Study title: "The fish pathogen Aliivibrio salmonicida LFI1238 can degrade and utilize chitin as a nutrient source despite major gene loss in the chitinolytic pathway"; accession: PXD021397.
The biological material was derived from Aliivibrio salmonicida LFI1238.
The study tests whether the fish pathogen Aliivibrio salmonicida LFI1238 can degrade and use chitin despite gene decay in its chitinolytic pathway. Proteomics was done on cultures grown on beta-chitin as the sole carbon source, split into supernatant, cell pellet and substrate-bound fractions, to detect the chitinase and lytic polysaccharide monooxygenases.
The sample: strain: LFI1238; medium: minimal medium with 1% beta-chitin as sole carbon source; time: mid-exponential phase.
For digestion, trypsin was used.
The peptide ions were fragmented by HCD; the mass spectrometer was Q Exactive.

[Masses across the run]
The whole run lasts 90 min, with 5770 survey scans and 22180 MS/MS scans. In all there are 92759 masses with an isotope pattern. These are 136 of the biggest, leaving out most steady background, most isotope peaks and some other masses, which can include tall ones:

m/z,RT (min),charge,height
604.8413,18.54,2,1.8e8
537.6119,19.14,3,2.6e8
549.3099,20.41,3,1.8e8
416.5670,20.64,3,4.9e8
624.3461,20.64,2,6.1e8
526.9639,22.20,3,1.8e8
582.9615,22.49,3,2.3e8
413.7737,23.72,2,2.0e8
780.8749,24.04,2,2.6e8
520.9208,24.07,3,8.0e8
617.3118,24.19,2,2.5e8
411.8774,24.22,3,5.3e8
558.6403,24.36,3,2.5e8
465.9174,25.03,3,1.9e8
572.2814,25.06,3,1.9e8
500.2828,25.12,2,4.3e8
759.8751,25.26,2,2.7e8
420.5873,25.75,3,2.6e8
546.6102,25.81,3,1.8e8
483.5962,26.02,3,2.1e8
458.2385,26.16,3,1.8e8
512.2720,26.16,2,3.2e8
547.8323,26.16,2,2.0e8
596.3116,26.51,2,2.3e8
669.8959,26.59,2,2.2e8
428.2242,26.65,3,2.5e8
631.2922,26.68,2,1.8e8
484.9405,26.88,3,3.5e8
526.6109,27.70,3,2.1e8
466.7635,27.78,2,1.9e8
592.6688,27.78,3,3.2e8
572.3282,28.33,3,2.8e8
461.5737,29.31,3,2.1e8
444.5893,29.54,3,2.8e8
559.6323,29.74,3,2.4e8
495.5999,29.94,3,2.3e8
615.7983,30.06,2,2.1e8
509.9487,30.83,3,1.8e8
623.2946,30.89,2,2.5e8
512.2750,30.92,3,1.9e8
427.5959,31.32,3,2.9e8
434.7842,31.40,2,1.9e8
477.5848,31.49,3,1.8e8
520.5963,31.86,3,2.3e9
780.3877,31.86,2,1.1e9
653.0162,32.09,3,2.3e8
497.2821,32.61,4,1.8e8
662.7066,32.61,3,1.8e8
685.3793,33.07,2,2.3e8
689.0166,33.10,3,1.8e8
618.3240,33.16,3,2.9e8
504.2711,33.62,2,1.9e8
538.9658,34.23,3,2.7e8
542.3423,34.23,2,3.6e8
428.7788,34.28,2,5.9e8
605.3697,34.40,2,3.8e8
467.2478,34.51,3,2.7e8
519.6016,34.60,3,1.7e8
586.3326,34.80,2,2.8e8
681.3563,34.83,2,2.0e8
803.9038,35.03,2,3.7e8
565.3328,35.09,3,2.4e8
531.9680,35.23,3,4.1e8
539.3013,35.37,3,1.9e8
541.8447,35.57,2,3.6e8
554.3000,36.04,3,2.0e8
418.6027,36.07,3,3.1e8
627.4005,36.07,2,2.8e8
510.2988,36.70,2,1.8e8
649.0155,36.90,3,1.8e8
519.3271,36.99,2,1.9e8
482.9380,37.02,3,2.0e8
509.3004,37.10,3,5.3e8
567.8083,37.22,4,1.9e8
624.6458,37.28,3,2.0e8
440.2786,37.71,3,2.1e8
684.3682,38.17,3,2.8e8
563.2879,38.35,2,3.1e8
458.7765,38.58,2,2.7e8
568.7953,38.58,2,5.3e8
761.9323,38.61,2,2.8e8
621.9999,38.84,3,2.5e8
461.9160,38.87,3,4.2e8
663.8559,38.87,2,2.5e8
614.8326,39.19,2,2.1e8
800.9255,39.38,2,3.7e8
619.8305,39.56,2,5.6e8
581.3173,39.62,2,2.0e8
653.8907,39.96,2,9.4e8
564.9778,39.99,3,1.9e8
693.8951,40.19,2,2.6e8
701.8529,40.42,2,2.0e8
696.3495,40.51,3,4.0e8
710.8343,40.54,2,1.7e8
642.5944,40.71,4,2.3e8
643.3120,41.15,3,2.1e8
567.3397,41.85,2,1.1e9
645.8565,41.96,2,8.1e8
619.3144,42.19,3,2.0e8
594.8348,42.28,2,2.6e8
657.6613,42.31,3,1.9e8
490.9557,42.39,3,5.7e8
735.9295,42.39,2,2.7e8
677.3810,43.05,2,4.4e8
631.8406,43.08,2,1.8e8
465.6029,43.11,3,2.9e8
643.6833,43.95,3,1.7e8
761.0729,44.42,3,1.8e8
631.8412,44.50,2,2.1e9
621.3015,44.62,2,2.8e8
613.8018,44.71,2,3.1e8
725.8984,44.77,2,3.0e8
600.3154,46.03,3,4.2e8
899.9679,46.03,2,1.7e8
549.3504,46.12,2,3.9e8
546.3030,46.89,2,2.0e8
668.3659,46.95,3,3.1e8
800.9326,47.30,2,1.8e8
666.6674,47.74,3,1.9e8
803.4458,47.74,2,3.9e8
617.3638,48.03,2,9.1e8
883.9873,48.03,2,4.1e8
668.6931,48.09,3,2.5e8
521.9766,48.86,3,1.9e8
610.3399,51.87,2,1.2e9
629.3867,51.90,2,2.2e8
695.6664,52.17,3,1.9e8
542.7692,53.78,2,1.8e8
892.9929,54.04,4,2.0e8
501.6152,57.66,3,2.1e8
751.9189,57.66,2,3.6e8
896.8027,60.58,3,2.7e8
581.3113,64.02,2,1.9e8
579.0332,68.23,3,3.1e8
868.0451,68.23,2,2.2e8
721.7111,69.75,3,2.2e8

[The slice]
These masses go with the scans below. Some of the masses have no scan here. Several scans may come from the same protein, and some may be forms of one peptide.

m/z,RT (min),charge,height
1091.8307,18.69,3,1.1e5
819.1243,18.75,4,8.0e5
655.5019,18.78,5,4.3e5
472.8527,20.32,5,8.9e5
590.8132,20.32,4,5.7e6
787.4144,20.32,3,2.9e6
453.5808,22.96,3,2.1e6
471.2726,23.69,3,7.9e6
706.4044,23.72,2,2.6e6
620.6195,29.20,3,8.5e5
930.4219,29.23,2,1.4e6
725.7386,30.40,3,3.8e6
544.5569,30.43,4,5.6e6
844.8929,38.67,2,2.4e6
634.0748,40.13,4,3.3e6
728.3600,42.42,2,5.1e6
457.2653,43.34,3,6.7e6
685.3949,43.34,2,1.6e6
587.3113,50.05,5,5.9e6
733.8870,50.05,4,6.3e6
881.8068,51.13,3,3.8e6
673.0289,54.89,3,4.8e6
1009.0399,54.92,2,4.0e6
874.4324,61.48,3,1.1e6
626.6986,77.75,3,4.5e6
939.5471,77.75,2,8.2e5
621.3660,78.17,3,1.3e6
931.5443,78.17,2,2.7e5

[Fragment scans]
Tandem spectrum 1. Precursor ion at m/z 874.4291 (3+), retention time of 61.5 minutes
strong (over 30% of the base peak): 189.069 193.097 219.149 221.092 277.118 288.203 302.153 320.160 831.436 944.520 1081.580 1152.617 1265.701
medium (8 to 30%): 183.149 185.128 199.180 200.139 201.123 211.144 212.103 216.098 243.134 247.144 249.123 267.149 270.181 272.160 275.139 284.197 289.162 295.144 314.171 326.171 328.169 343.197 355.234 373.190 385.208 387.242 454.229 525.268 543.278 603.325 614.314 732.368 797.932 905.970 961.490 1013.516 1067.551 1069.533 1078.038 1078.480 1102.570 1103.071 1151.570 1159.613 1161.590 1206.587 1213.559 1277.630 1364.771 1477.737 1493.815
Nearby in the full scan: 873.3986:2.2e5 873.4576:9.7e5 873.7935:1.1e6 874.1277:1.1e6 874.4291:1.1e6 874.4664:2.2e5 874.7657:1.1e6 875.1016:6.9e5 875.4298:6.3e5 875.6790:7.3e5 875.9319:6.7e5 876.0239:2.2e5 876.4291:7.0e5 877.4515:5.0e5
Possible peptides:
* GYVFESQTDTEVIAHLVEWELR | 90%
Protein: Glutamine--fructose-6-phosphate aminotransferase [isomerizing] (glmS, B6EN88)
Fragment assignments: 288.203 is y2 | 603.325 is y4 | 732.368 is y5 | 831.436 is y6 | 944.520 is y7 | 1081.580 is y8 | 1152.617 is y9 | 1265.701 is y10 | 1364.771 is y11 | 1493.815 is y12 | 797.932 is y13(2+) | 905.970 is y15(2+) | 1013.516 is y17(2+) | 1078.038 is y18(2+) | 1151.570 is y19(2+) | 221.092 is b2 | 320.160 is b3 | 961.490 is y16-NH3(2+) | 1069.533 is y18-NH3(2+) | 302.153 is b3-H2O | 193.097 is a2 | 185.128 is int(IA) | 216.098 is int(SQ) | 219.149 is int(VF-CO) | 243.134 is int(EL) | 247.144 is int(VF) | 249.123 is int(FE-CO) | 277.118 is int(FE) | 284.197 is int(VIA)

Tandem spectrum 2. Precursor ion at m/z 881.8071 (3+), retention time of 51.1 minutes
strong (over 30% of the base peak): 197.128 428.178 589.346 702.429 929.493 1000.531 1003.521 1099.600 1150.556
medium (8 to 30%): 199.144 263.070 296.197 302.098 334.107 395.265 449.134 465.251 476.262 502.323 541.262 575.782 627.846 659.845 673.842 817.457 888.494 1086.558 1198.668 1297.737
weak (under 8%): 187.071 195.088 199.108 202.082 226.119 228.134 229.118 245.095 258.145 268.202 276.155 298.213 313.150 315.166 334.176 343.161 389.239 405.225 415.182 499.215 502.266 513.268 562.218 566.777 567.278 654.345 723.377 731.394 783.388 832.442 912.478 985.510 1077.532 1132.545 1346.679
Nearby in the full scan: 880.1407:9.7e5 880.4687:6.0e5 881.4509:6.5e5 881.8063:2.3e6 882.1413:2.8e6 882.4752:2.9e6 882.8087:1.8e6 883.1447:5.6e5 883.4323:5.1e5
Possible peptides:
* HGPLALIDADM(ox)PVVVVAPTNDLLEK | 99%
Protein: Glutamine--fructose-6-phosphate aminotransferase [isomerizing] (glmS, B6EN88)
Fragment assignments: 276.155 is y2 | 389.239 is y3 | 502.323 is y4 | 731.394 is y6 | 832.442 is y7 | 929.493 is y8 | 465.251 is y8(2+) | 1000.531 is y9 | 1099.600 is y10 | 1198.668 is y11 | 1297.737 is y12 | 195.088 is b2 | 405.225 is b4 | 476.262 is b5 | 589.346 is b6 | 702.429 is b7 | 817.457 is b8 | 888.494 is b9 | 1003.521 is b10 | 502.266 is b10(2+) | 1150.556 is b11 | 575.782 is b11(2+) | 1346.679 is b13 | 673.842 is b13(2+) | 723.377 is b14(2+) | 258.145 is y2-H2O | 985.510 is b10-H2O | 1086.558 is b11-CH4SO | 1132.545 is b11-H2O | 566.777 is b11-H2O(2+) | 187.071 is int(DA) | 197.128 is int(PV) | 199.108 is int(PT) | 199.144 is int(VV) | 229.118 is int(ID) | 245.095 is int(M(ox)P) | 263.070 is int(DM(ox)) | 296.197 is int(PVV) | 298.213 is int(LAL) | 302.098 is int(DAD) | 313.150 is int(PTN) | 334.107 is int(ADM(ox)) | 343.161 is int(NDL) | 395.265 is int(PLAL) | 415.182 is int(IDAD) | 428.178 is int(PTND) | 449.134 is int(DADM(ox)) | 541.262 is int(PTNDL) | 654.345 is int(PTNDLL) | 567.278 is b11-H2O(2+) 13C

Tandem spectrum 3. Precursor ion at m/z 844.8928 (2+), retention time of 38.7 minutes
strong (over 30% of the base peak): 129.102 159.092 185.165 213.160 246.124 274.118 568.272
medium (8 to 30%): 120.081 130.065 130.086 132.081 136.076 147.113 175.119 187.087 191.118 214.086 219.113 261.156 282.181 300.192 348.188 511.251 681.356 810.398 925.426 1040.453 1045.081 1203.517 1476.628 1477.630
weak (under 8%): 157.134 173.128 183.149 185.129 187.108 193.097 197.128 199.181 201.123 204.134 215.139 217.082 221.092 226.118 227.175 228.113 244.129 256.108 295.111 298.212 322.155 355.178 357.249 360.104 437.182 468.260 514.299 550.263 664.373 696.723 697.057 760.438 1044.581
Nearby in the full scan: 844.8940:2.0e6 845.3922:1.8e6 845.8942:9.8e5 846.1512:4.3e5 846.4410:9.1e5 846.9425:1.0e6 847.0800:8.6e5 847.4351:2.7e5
Possible peptides:
* FM(ox)YLEEGDVAEITR | 60%
Protein: Glutamine--fructose-6-phosphate aminotransferase [isomerizing] (glmS, B6EN88), if the peptide is right
Fragment assignments: 175.119 is y1 | 295.111 is b2 | 120.081 is imm. F | 136.076 is imm. Y

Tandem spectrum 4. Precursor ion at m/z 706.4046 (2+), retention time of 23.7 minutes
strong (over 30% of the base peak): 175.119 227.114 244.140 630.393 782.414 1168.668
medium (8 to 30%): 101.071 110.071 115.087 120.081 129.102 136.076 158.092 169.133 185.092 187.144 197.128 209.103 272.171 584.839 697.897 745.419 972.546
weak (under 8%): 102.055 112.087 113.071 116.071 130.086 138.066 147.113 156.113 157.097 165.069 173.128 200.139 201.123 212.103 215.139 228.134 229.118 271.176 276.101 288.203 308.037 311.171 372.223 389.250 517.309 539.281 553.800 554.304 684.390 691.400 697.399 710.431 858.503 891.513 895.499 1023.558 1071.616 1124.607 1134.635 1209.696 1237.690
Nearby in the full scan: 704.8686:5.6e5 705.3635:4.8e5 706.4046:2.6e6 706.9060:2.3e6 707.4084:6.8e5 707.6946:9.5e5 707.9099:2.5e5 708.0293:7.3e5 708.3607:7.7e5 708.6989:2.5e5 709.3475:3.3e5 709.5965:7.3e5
Possible peptides:
* SRPVNLDLQTIR | 99%
Protein: Succinate dehydrogenase cytochrome b556 subunit (sdhC, B6EHV0)
Fragment assignments: 175.119 is y1 | 288.203 is y2 | 389.250 is y3 | 517.309 is y4 | 630.393 is y5 | 745.419 is y6 | 858.503 is y7 | 972.546 is y8 | 1071.616 is y9 | 1168.668 is y10 | 584.839 is y10(2+) | 244.140 is b2 | 554.304 is b5 | 782.414 is b7 | 895.499 is b8 | 1023.558 is b9 | 1124.607 is b10 | 1237.690 is b11 | 158.092 is y1-NH3 | 271.176 is y2-NH3 | 372.223 is y3-NH3 | 227.114 is b2-NH3 | 553.800 is b10-H2O(2+) | 1209.696 is a11 | 697.399 is p-H2O(2+) | 697.897 is p-NH3(2+) | 169.133 is int(PV-CO) | 187.144 is int(TI-CO) | 197.128 is int(PV) | 200.139 is int(NL-CO) | 201.123 is int(LD-CO) | 215.139 is int(TI) | 228.134 is int(NL) | 229.118 is int(LD) | 311.171 is int(PVN) | 539.281 is int(PVNLD) | 101.071 is imm. Q | 112.087 is imm. R-NH3

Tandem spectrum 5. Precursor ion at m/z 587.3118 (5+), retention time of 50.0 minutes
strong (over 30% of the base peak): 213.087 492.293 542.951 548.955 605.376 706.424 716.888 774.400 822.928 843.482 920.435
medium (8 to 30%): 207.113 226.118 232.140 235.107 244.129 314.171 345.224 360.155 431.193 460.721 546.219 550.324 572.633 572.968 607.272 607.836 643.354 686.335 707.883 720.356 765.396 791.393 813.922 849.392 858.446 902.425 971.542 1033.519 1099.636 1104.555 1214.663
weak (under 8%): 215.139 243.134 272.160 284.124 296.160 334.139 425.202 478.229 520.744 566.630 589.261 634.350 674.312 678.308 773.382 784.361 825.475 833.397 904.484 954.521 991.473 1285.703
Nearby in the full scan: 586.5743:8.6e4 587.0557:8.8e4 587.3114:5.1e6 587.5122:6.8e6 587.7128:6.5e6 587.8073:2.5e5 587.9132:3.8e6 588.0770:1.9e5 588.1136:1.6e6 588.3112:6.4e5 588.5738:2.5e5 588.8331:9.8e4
Possible peptides:
* ALSFDKEIEALAPDFADKQHTLFLGR | 99%
Protein: Glutamine--fructose-6-phosphate aminotransferase [isomerizing] (glmS, B6EN88)
Fragment assignments: 232.140 is y2 | 345.224 is y3 | 492.293 is y4 | 605.376 is y5 | 706.424 is y6 | 843.482 is y7 | 971.542 is y8 | 1099.636 is y9 | 550.324 is y9(2+) | 1214.663 is y10 | 607.836 is y10(2+) | 1285.703 is y11 | 643.354 is y11(2+) | 716.888 is y12(2+) | 774.400 is y13(2+) | 822.928 is y14(2+) | 548.955 is y14(3+) | 858.446 is y15(2+) | 572.633 is y15(3+) | 272.160 is b3 | 791.393 is b7 | 904.484 is b8 | 1033.519 is b9 | 1104.555 is b10 | 825.475 is y7-H2O | 954.521 is y8-NH3 | 634.350 is y11-H2O(2+) | 707.883 is y12-H2O(2+) | 765.396 is y13-H2O(2+) | 813.922 is y14-H2O(2+) | 773.382 is b7-H2O | 207.113 is int(SF-CO) | 213.087 is int(PD) | 215.139 is int(TL) | 235.107 is int(SF) | 243.134 is int(EI) | 244.129 is int(DK) | 284.124 is int(APD) | 296.160 is int(IEA-H2O) | 314.171 is int(IEA) | 334.139 is int(DFA) | 360.155 is int(PDF) | 431.193 is int(APDF) | 478.229 is int(SFDK) | 546.219 is int(PDFAD) | 674.312 is int(PDFADK) | 572.968 is y15(3+) 13C

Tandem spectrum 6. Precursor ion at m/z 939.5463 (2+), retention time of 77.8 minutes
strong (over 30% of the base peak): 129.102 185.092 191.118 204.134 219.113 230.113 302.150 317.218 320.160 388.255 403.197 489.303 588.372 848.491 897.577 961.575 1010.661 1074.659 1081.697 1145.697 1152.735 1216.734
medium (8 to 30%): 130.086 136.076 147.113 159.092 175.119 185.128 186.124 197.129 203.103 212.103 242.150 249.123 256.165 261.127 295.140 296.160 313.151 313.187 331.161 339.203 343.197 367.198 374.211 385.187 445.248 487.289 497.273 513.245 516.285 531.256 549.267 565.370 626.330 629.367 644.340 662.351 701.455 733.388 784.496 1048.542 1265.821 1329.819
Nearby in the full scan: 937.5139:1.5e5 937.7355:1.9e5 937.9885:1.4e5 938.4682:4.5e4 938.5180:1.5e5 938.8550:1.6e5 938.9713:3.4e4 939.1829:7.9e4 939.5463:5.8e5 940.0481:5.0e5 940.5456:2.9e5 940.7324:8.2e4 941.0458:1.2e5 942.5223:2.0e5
Possible peptides:
* AFTTQLAALLM(ox)LVTALGK | 99%
Protein: Glutamine--fructose-6-phosphate aminotransferase [isomerizing] (glmS, B6EN88)
Fragment assignments: 147.113 is y1 | 204.134 is y2 | 317.218 is y3 | 388.255 is y4 | 489.303 is y5 | 588.372 is y6 | 701.455 is y7 | 848.491 is y8 | 961.575 is y9 | 1074.659 is y10 | 1145.697 is y11 | 1216.734 is y12 | 1329.819 is y13 | 219.113 is b2 | 320.160 is b3 | 549.267 is b5 | 662.351 is b6 | 733.388 is b7 | 129.102 is y1-H2O | 130.086 is y1-NH3 | 186.124 is y2-H2O | 784.496 is y8-CH4SO | 897.577 is y9-CH4SO | 1010.661 is y10-CH4SO | 1081.697 is y11-CH4SO | 1152.735 is y12-CH4SO | 1265.821 is y13-CH4SO | 302.150 is b3-H2O | 403.197 is b4-H2O | 531.256 is b5-H2O | 644.340 is b6-H2O | 191.118 is a2 | 185.092 is int(TT-H2O) | 185.128 is int(LA) | 203.103 is int(TT) | 212.103 is int(TQ-H2O) | 230.113 is int(TQ) | 242.150 is int(QL) | 249.123 is int(FT) | 256.165 is int(LAA) | 261.127 is int(LM(ox)) | 313.151 is int(TTQ-H2O) | 313.187 is int(QLA) | 331.161 is int(TTQ) | 343.197 is int(TQL) | 374.211 is int(LLM(ox)) | 445.248 is int(ALLM(ox))

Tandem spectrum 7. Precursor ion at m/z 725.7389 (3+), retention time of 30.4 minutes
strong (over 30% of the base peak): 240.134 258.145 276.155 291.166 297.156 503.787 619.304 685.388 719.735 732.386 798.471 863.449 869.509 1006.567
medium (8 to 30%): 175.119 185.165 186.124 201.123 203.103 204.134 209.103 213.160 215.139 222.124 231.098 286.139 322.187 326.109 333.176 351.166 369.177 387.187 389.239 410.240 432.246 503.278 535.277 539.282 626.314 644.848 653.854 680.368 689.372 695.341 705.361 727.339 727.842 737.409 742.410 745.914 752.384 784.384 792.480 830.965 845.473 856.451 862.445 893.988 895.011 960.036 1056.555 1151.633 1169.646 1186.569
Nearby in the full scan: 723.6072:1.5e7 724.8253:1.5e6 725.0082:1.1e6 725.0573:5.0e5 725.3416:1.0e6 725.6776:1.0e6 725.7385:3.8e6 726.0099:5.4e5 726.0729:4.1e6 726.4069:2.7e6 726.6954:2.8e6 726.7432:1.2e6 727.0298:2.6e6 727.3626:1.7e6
Possible peptides:
* EKEKEIVEALHALPAQIEK | 99%
Protein: Glutamine--fructose-6-phosphate aminotransferase [isomerizing] (glmS, B6EN88)
Fragment assignments: 276.155 is y2 | 389.239 is y3 | 685.388 is y6 | 798.471 is y7 | 869.509 is y8 | 1006.567 is y9 | 503.787 is y9(2+) | 830.965 is y15(2+) | 895.011 is y16(2+) | 258.145 is b2 | 387.187 is b3 | 1056.555 is b9 | 1169.646 is b10 | 653.854 is b11(2+) | 689.372 is b12(2+) | 745.914 is b13(2+) | 893.988 is b16(2+) | 240.134 is b2-H2O | 369.177 is b3-H2O | 626.314 is b5-H2O | 1151.633 is b10-H2O | 644.848 is b11-H2O(2+) | 680.368 is b12-H2O(2+) | 719.735 is p-H2O(3+) | 185.165 is int(IV-CO) | 209.103 is int(HA) | 213.160 is int(IV) | 297.156 is int(PAQ) | 322.187 is int(ALH) | 410.240 is int(LPAQ) | 539.282 is int(PAQIE)
Probable co-eluting peptide: TELRLENQSDM(ox)LIDNVSGK, 3+, precursor 726.70. Ions: 204.134 is y2 | 231.098 is b2 | 291.166 is y3 | 619.304 is y6 | 732.386 is y7 | 742.410 is b6 | 845.473 is y8 | 856.451 is b7 | 1186.569 is b10

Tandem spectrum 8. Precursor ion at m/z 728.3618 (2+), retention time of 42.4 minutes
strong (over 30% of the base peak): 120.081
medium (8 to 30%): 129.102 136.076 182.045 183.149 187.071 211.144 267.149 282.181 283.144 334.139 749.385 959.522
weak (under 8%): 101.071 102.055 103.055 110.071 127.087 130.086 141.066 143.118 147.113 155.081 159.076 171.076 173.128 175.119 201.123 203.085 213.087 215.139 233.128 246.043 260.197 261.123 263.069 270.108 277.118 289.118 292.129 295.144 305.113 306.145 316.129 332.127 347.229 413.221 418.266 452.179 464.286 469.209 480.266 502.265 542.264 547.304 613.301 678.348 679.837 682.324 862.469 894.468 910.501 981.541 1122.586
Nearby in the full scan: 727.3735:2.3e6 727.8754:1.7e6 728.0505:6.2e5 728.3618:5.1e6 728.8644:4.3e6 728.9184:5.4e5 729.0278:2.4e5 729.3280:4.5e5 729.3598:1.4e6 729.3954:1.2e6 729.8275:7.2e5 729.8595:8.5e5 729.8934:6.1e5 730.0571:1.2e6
Possible peptides:
* GEFYPIAMEASLK | 99%
Protein: Glutamine--fructose-6-phosphate aminotransferase [isomerizing] (glmS, B6EN88)
Fragment assignments: 147.113 is y1 | 260.197 is y2 | 347.229 is y3 | 418.266 is y4 | 547.304 is y5 | 678.348 is y6 | 749.385 is y7 | 862.469 is y8 | 959.522 is y9 | 480.266 is y9(2+) | 1122.586 is y10 | 187.071 is b2 | 334.139 is b3 | 129.102 is y1-H2O | 130.086 is y1-NH3 | 316.129 is b3-H2O | 159.076 is a2 | 306.145 is a3 | 173.128 is int(SL-CO) | 183.149 is int(PI-CO) | 201.123 is int(SL) | 203.085 is int(AM) | 211.144 is int(PI) | 233.128 is int(YP-CO) | 261.123 is int(YP) | 277.118 is int(EF) | 282.181 is int(PIA) | 332.127 is int(AME) | 413.221 is int(PIAM) | 542.264 is int(PIAME) | 613.301 is int(PIAMEA) | 102.055 is imm. E | 120.081 is imm. F | 136.076 is imm. Y

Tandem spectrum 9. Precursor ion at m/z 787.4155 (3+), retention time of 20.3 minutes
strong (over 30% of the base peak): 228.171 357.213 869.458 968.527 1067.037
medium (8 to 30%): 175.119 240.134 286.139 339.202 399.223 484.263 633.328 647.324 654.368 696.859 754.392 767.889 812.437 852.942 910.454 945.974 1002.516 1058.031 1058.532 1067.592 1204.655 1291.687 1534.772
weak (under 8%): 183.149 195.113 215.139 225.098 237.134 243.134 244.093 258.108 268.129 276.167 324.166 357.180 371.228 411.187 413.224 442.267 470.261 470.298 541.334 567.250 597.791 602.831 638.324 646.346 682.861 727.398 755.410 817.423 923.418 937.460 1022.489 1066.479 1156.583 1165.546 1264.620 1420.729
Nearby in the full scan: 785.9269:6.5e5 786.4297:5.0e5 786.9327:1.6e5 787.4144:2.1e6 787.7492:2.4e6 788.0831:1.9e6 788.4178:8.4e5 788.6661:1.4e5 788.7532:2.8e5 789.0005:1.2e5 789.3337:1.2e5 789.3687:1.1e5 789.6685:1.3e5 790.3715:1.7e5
Possible peptides:
* VKELADAVNESHVVGGTGIAHTR | 99%
Protein: Glutamine--fructose-6-phosphate aminotransferase [isomerizing] (glmS, B6EN88)
Fragment assignments: 175.119 is y1 | 276.167 is y2 | 413.224 is y3 | 484.263 is y4 | 654.368 is y6 | 755.410 is y7 | 812.437 is y8 | 869.458 is y9 | 968.527 is y10 | 1067.592 is y11 | 1204.655 is y12 | 602.831 is y12(2+) | 1291.687 is y13 | 646.346 is y13(2+) | 1420.729 is y14 | 1534.772 is y15 | 767.889 is y15(2+) | 817.423 is y16(2+) | 852.942 is y17(2+) | 910.454 is y18(2+) | 945.974 is y19(2+) | 1002.516 is y20(2+) | 1067.037 is y21(2+) | 754.392 is y22(3+) | 228.171 is b2 | 357.213 is b3 | 470.298 is b4 | 541.334 is b5 | 727.398 is b7 | 1156.583 is b11 | 647.324 is b12(2+) | 696.859 is b13(2+) | 937.460 is y19-NH3(2+) | 1058.031 is y21-H2O(2+) | 1058.532 is y21-NH3(2+) | 339.202 is b3-H2O | 638.324 is b12-H2O(2+) | 215.139 is int(EL-CO) | 225.098 is int(SH) | 237.134 is int(HV) | 243.134 is int(EL) | 244.093 is int(NE) | 258.108 is int(ADA) | 286.139 is int(DAV) | 324.166 is int(SHV) | 357.180 is int(ADAV) | 371.228 is int(KEL) | 442.267 is int(KELA)

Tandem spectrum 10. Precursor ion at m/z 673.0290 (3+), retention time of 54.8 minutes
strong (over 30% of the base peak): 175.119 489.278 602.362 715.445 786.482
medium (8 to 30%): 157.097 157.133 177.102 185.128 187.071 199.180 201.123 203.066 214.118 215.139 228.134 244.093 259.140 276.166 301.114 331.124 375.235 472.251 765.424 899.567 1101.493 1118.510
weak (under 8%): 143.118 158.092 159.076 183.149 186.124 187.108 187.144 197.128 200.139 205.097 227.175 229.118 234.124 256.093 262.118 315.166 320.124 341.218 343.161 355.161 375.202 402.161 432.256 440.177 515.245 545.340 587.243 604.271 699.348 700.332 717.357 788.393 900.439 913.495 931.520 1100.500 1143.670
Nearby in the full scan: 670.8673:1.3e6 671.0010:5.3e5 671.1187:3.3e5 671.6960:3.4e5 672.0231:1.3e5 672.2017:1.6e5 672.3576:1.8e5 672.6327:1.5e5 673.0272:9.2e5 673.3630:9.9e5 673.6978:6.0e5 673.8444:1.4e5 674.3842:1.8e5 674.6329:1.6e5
Possible peptides:
* GVGENFLASDQLALLNVTR | 99%
Protein: Glutamine--fructose-6-phosphate aminotransferase [isomerizing] (glmS, B6EN88)
Fragment assignments: 175.119 is y1 | 276.166 is y2 | 375.235 is y3 | 489.278 is y4 | 602.362 is y5 | 715.445 is y6 | 786.482 is y7 | 899.567 is y8 | 157.097 is b2 | 214.118 is b3 | 343.161 is b4 | 604.271 is b6 | 717.357 is b7 | 788.393 is b8 | 1118.510 is b11 | 158.092 is y1-NH3 | 259.140 is y2-NH3 | 472.251 is y4-NH3 | 440.177 is b5-NH3 | 587.243 is b6-NH3 | 699.348 is b7-H2O | 700.332 is b7-NH3 | 1100.500 is b11-H2O | 1101.493 is b11-NH3 | 186.124 is a3 | 315.166 is a4 | 157.133 is int(LA-CO) | 159.076 is int(AS) | 185.128 is int(LA) | 187.071 is int(GE) | 199.180 is int(LL-CO) | 200.139 is int(LN-CO) | 201.123 is int(VT) | 203.066 is int(SD) | 227.175 is int(LL) | 228.134 is int(LN) | 234.124 is int(NF-CO) | 244.093 is int(EN) | 262.118 is int(NF) | 301.114 is int(GEN) | 331.124 is int(SDQ) | 341.218 is int(LLN) | 375.202 is int(NFL) | 402.161 is int(ASDQ)

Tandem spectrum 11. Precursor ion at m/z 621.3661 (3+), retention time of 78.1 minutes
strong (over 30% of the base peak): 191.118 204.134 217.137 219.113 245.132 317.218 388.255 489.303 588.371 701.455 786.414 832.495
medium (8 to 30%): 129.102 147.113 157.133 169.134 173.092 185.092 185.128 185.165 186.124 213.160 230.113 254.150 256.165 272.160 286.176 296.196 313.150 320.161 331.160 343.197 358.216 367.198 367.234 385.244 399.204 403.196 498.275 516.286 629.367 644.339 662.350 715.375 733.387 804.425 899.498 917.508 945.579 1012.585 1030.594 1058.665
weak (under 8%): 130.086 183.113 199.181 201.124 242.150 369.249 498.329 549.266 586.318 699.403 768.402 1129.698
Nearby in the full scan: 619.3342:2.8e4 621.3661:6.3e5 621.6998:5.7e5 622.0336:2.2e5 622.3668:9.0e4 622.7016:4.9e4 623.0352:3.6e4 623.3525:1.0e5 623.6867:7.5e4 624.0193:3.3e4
Compared with scan 6, this peptide measures about 16.00 Da lighter. Shared peaks include scan 6's b7, y1, y2, y3, y4, y5, y6 and y7. Moved by the same mass: scan 6's y8 to 832.495, y9 to 945.579, y10 to 1058.665, y11 to 1129.698.
Possible peptides:
* AFTTQLAALLMLVTALGK | 99%
Protein: Glutamine--fructose-6-phosphate aminotransferase [isomerizing] (glmS, B6EN88)
Fragment assignments: 147.113 is y1 | 204.134 is y2 | 317.218 is y3 | 388.255 is y4 | 489.303 is y5 | 588.371 is y6 | 701.455 is y7 | 832.495 is y8 | 945.579 is y9 | 1058.665 is y10 | 1129.698 is y11 | 219.113 is b2 | 320.161 is b3 | 549.266 is b5 | 662.350 is b6 | 733.387 is b7 | 804.425 is b8 | 917.508 is b9 | 1030.594 is b10 | 129.102 is y1-H2O | 130.086 is y1-NH3 | 186.124 is y2-H2O | 286.176 is y6-NH3(2+) | 403.196 is b4-H2O | 644.339 is b6-H2O | 715.375 is b7-H2O | 786.414 is b8-H2O | 899.498 is b9-H2O | 1012.585 is b10-H2O | 191.118 is a2 | 157.133 is int(LA-CO) | 173.092 is int(TA) | 183.113 is int(VT-H2O) | 185.128 is int(LA) | 185.165 is int(LV-CO) | 201.124 is int(VT) | 213.160 is int(LV) | 217.137 is int(LM-CO) | 230.113 is int(TQ) | 242.150 is int(QL) | 245.132 is int(LM) | 254.150 is int(VTA-H2O) | 256.165 is int(LAA) | 272.160 is int(VTA) | 313.150 is int(TTQ-H2O) | 331.160 is int(TTQ) | 343.197 is int(TQL) | 358.216 is int(LLM) | 369.249 is int(LAAL) | 385.244 is int(LVTA)

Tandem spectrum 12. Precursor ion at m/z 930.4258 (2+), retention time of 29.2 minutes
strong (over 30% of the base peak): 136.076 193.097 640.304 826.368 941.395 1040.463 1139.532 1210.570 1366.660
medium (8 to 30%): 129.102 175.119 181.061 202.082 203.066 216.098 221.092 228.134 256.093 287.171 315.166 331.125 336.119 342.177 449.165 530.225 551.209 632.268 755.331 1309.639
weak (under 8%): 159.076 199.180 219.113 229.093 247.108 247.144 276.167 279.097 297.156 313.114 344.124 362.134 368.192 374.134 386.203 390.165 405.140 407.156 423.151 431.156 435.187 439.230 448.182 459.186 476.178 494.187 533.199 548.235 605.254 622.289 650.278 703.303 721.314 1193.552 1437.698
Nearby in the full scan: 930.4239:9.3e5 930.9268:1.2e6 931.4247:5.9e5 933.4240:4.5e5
Possible peptides:
* GYDSAGVAVVDADSNYTR | 99%
Protein: Glutamine--fructose-6-phosphate aminotransferase [isomerizing] (glmS, B6EN88)
Fragment assignments: 175.119 is y1 | 276.167 is y2 | 439.230 is y3 | 640.304 is y5 | 755.331 is y6 | 826.368 is y7 | 941.395 is y8 | 1040.463 is y9 | 1139.532 is y10 | 1210.570 is y11 | 1309.639 is y12 | 1366.660 is y13 | 1437.698 is y14 | 221.092 is b2 | 336.119 is b3 | 423.151 is b4 | 494.187 is b5 | 551.209 is b6 | 650.278 is b7 | 721.314 is b8 | 622.289 is y5-H2O | 1193.552 is y11-NH3 | 405.140 is b4-H2O | 476.178 is b5-H2O | 533.199 is b6-H2O | 632.268 is b7-H2O | 703.303 is b8-H2O | 193.097 is a2 | 159.076 is int(SA) | 202.082 is int(SN) | 203.066 is int(DS) | 216.098 is int(SAG) | 228.134 is int(AGV) | 279.097 is int(YD) | 315.166 is int(SAGV) | 331.125 is int(DSAG) | 136.076 is imm. Y

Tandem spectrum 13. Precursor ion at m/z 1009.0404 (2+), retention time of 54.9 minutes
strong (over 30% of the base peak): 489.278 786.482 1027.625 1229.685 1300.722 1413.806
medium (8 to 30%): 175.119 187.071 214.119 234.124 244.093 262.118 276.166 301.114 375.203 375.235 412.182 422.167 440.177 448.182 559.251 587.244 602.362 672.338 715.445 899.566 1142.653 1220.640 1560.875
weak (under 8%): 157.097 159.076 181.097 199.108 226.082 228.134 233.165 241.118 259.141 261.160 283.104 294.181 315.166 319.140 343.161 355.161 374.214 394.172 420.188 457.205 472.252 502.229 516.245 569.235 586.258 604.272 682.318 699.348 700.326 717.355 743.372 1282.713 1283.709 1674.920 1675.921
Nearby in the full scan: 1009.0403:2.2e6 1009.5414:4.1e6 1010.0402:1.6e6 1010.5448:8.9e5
The same neutral mass as scan 10, at another charge and at about the same time. Shared peaks include scan 10's y1, y2, y3, y4, y5, y6, y7 and y8.
Possible peptides:
* GVGENFLASDQLALLNVTR | 99%
Protein: Glutamine--fructose-6-phosphate aminotransferase [isomerizing] (glmS, B6EN88)
Fragment assignments: 175.119 is y1 | 276.166 is y2 | 375.235 is y3 | 489.278 is y4 | 602.362 is y5 | 715.445 is y6 | 786.482 is y7 | 899.566 is y8 | 1027.625 is y9 | 1142.653 is y10 | 1229.685 is y11 | 1300.722 is y12 | 1413.806 is y13 | 1560.875 is y14 | 1674.920 is y15 | 157.097 is b2 | 214.119 is b3 | 343.161 is b4 | 457.205 is b5 | 604.272 is b6 | 717.355 is b7 | 259.141 is y2-NH3 | 472.252 is y4-NH3 | 1282.713 is y12-H2O | 440.177 is b5-NH3 | 586.258 is b6-H2O | 587.244 is b6-NH3 | 699.348 is b7-H2O | 700.326 is b7-NH3 | 315.166 is a4 | 159.076 is int(AS) | 187.071 is int(GE) | 226.082 is int(EN-H2O) | 228.134 is int(LN) | 233.165 is int(FL-CO) | 234.124 is int(NF-CO) | 244.093 is int(EN) | 261.160 is int(FL) | 262.118 is int(NF) | 283.104 is int(GEN-H2O) | 301.114 is int(GEN) | 375.203 is int(NFL) | 448.182 is int(GENF) | 1283.709 is y12-H2O 13C | 1675.921 is y15 13C

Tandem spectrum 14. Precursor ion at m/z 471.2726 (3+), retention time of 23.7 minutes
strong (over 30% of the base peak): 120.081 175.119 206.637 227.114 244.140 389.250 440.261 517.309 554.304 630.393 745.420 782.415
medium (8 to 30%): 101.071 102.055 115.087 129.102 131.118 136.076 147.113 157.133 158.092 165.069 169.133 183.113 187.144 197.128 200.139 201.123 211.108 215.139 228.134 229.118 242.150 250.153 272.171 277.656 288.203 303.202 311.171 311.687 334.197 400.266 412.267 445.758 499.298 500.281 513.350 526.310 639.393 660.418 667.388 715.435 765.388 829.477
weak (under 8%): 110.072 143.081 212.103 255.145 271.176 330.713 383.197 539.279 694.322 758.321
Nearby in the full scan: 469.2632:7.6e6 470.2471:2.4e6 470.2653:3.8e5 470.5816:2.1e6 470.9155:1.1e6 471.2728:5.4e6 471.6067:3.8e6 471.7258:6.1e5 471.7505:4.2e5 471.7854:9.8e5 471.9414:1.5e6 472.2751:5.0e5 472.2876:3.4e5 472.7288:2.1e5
Same neutral mass as scan 4, at another charge and at about the same time. Shared peaks include scan 4's b5, b7, y1, y2, y3, y4, y5 and y6.
Possible peptides:
* SRPVNLDLQTIR | 99%
Protein: Succinate dehydrogenase cytochrome b556 subunit (sdhC, B6EHV0)
Fragment assignments: 175.119 is y1 | 288.203 is y2 | 389.250 is y3 | 517.309 is y4 | 630.393 is y5 | 745.420 is y6 | 244.140 is b2 | 440.261 is b4 | 554.304 is b5 | 277.656 is b5(2+) | 667.388 is b6 | 334.197 is b6(2+) | 782.415 is b7 | 158.092 is y1-NH3 | 271.176 is y2-NH3 | 499.298 is y4-H2O | 500.281 is y4-NH3 | 250.153 is y4-H2O(2+) | 227.114 is b2-NH3 | 765.388 is b7-NH3 | 383.197 is b7-NH3(2+) | 412.267 is a4 | 526.310 is a5 | 639.393 is a6 | 169.133 is int(PV-CO) | 187.144 is int(TI-CO) | 197.128 is int(PV) | 200.139 is int(NL-CO) | 201.123 is int(LD-CO) | 215.139 is int(TI) | 228.134 is int(NL) | 229.118 is int(LD) | 242.150 is int(LQ) | 311.171 is int(PVN) | 539.279 is int(PVNLD) | 101.071 is imm. Q

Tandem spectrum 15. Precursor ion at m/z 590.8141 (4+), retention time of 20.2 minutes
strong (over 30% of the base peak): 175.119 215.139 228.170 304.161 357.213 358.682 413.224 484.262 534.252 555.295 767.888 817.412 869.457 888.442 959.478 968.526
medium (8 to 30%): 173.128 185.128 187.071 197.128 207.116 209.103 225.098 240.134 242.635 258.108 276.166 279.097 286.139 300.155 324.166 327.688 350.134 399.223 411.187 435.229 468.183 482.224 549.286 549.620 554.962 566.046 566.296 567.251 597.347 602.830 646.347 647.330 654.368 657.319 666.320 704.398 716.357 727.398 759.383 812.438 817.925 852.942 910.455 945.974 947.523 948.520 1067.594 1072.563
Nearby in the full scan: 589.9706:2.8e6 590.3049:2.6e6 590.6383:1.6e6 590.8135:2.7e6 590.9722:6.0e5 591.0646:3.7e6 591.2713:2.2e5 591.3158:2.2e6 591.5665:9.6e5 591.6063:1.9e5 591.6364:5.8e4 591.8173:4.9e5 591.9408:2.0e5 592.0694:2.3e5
The same neutral mass as scan 9, at another charge and at about the same time. The peaks in common include scan 9's y10, y11, y12(2+), y13(2+), y15(2+), y17(2+), y18(2+) and y19(2+).
Possible peptides:
* VKELADAVNESHVVGGTGIAHTR | 99%
Protein: Glutamine--fructose-6-phosphate aminotransferase [isomerizing] (glmS, B6EN88)
Fragment assignments: 175.119 is y1 | 276.166 is y2 | 413.224 is y3 | 207.116 is y3(2+) | 484.262 is y4 | 242.635 is y4(2+) | 597.347 is y5 | 654.368 is y6 | 327.688 is y6(2+) | 812.438 is y8 | 869.457 is y9 | 435.229 is y9(2+) | 968.526 is y10 | 1067.594 is y11 | 602.830 is y12(2+) | 646.347 is y13(2+) | 767.888 is y15(2+) | 852.942 is y17(2+) | 910.455 is y18(2+) | 945.974 is y19(2+) | 566.046 is y22(4+) | 228.170 is b2 | 357.213 is b3 | 727.398 is b7 | 647.330 is b12(2+) | 185.128 is int(LA) | 187.071 is int(AD) | 209.103 is int(AH) | 225.098 is int(SH) | 258.108 is int(ADA) | 286.139 is int(DAV) | 300.155 is int(LAD) | 324.166 is int(SHV) | 468.183 is int(NESH) | 566.296 is y22(4+) 13C

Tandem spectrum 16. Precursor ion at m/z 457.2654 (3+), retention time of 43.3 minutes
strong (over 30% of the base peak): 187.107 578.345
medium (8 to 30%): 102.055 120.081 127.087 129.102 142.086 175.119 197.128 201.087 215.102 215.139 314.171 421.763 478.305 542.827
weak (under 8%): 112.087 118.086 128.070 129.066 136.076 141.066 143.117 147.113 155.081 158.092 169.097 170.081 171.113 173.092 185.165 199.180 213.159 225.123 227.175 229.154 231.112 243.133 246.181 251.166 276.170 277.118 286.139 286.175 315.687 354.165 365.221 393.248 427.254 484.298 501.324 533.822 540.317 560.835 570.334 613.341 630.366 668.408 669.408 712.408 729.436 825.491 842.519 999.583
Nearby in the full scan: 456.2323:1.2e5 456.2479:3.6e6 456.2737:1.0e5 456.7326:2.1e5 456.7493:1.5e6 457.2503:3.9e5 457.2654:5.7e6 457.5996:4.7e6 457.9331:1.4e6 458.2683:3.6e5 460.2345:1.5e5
Possible peptides:
* DVAEILVEGLRR | 99%
Protein: Glutamine--fructose-6-phosphate aminotransferase [isomerizing] (glmS, B6EN88)
Fragment assignments: 175.119 is y1 | 501.324 is y4 | 251.166 is y4(2+) | 630.366 is y5 | 315.687 is y5(2+) | 729.436 is y6 | 365.221 is y6(2+) | 842.519 is y7 | 421.763 is y7(2+) | 478.305 is y8(2+) | 542.827 is y9(2+) | 578.345 is y10(2+) | 215.102 is b2 | 286.139 is b3 | 158.092 is y1-NH3 | 484.298 is y4-NH3 | 613.341 is y5-NH3 | 712.408 is y6-NH3 | 825.491 is y7-NH3 | 533.822 is y9-H2O(2+) | 187.107 is a2 | 143.117 is int(VA-CO) | 171.113 is int(VA) | 173.092 is int(AE-CO) | 185.165 is int(LV-CO) | 199.180 is int(IL-CO) | 201.087 is int(AE) | 213.159 is int(LV) | 215.139 is int(EI-CO) | 225.123 is int(EI-H2O) | 227.175 is int(IL) | 243.133 is int(EI) | 314.171 is int(AEI) | 427.254 is int(AEIL) | 102.055 is imm. E | 112.087 is imm. R-NH3

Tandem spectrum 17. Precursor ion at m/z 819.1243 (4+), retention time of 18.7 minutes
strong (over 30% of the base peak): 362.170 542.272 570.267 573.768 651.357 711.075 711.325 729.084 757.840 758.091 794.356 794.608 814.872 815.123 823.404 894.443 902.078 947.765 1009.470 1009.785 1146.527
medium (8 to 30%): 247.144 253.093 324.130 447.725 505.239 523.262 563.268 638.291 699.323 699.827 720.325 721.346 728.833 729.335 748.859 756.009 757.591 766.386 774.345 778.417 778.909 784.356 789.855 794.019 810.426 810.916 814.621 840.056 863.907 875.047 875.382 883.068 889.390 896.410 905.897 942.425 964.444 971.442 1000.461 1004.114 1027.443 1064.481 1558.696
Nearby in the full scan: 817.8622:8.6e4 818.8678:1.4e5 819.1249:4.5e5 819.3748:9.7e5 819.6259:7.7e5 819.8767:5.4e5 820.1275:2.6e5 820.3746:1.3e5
Possible peptides:
* VFDAHGEQVEREVTESNAEHDAGDKGQYR | 99%
Protein: Glutamine--fructose-6-phosphate aminotransferase [isomerizing] (glmS, B6EN88)
Fragment assignments: 523.262 is y4 | 651.357 is y5 | 766.386 is y6 | 823.404 is y7 | 894.443 is y8 | 447.725 is y8(2+) | 1009.470 is y9 | 505.239 is y9(2+) | 1146.527 is y10 | 573.768 is y10(2+) | 638.291 is y11(2+) | 774.345 is y14(2+) | 889.390 is y16(2+) | 840.056 is y22(3+) | 883.068 is y23(3+) | 902.078 is y24(3+) | 947.765 is y25(3+) | 971.442 is y26(3+) | 728.833 is y26(4+) | 1009.785 is y27(3+) | 757.591 is y27(4+) | 794.356 is y28(4+) | 247.144 is b2 | 362.170 is b3 | 570.267 is b5 | 699.323 is b12(2+) | 748.859 is b13(2+) | 863.907 is b15(2+) | 964.444 is b17(2+) | 1064.481 is b19(2+) | 794.019 is b21(3+) | 875.047 is b24(3+) | 542.272 is a5 | 814.621 is p-H2O(4+) | 814.872 is p-NH3(4+) | 253.093 is int(HD) | 324.130 is int(DAH) | 699.827 is b12(2+) 13C | 729.084 is y26(4+) 13C | 729.335 is y26(4+) 13C2 | 757.840 is y27(4+) 13C | 758.091 is y27(4+) 13C2 | 794.608 is y28(4+) 13C | 815.123 is p-NH3(4+) 13C | 875.382 is b24(3+) 13C

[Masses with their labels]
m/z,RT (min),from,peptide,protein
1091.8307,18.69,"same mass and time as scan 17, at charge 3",VFDAHGEQVEREVTESNAEHDAGDKGQYR,glmS
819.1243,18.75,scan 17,VFDAHGEQVEREVTESNAEHDAGDKGQYR,glmS
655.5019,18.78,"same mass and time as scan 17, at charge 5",VFDAHGEQVEREVTESNAEHDAGDKGQYR,glmS
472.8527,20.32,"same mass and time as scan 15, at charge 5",VKELADAVNESHVVGGTGIAHTR,glmS
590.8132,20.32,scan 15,VKELADAVNESHVVGGTGIAHTR,glmS
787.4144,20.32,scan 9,VKELADAVNESHVVGGTGIAHTR,glmS
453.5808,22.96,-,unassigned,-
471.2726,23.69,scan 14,SRPVNLDLQTIR,sdhC
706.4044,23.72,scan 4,SRPVNLDLQTIR,sdhC
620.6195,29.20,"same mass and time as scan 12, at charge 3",GYDSAGVAVVDADSNYTR,glmS
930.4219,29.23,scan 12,GYDSAGVAVVDADSNYTR,glmS
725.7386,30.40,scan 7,EKEKEIVEALHALPAQIEK,glmS
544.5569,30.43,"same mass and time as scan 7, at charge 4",EKEKEIVEALHALPAQIEK,glmS
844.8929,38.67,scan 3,FM(ox)YLEEGDVAEITR (uncertain),"glmS, if the peptide is right"
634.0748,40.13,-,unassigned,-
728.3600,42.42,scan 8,GEFYPIAMEASLK,glmS
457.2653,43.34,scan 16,DVAEILVEGLRR,glmS
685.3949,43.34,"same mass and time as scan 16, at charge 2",DVAEILVEGLRR,glmS
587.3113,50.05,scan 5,ALSFDKEIEALAPDFADKQHTLFLGR,glmS
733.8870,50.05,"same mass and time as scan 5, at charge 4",ALSFDKEIEALAPDFADKQHTLFLGR,glmS
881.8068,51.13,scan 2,HGPLALIDADM(ox)PVVVVAPTNDLLEK,glmS
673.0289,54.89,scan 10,GVGENFLASDQLALLNVTR,glmS
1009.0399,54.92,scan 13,GVGENFLASDQLALLNVTR,glmS
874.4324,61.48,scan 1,GYVFESQTDTEVIAHLVEWELR,glmS
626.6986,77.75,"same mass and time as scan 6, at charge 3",AFTTQLAALLM(ox)LVTALGK,glmS
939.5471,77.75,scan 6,AFTTQLAALLM(ox)LVTALGK,glmS
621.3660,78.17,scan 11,AFTTQLAALLMLVTALGK,glmS
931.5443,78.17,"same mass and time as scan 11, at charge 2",AFTTQLAALLMLVTALGK,glmS

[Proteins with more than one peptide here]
- Scans 1, 2, 5, 6, 7, 8, 9, 10, 11, 12, 13, 15, 16 and 17: 11 peptides of Glutamine--fructose-6-phosphate aminotransferase [isomerizing] (glmS, B6EN88). These scans cover residues 12-23, 28-45, 52-74, 116-137, 184-202, 222-250, 405-422, 430-487 and 506-530 of its 610 residues. Scan 3 may belong here too.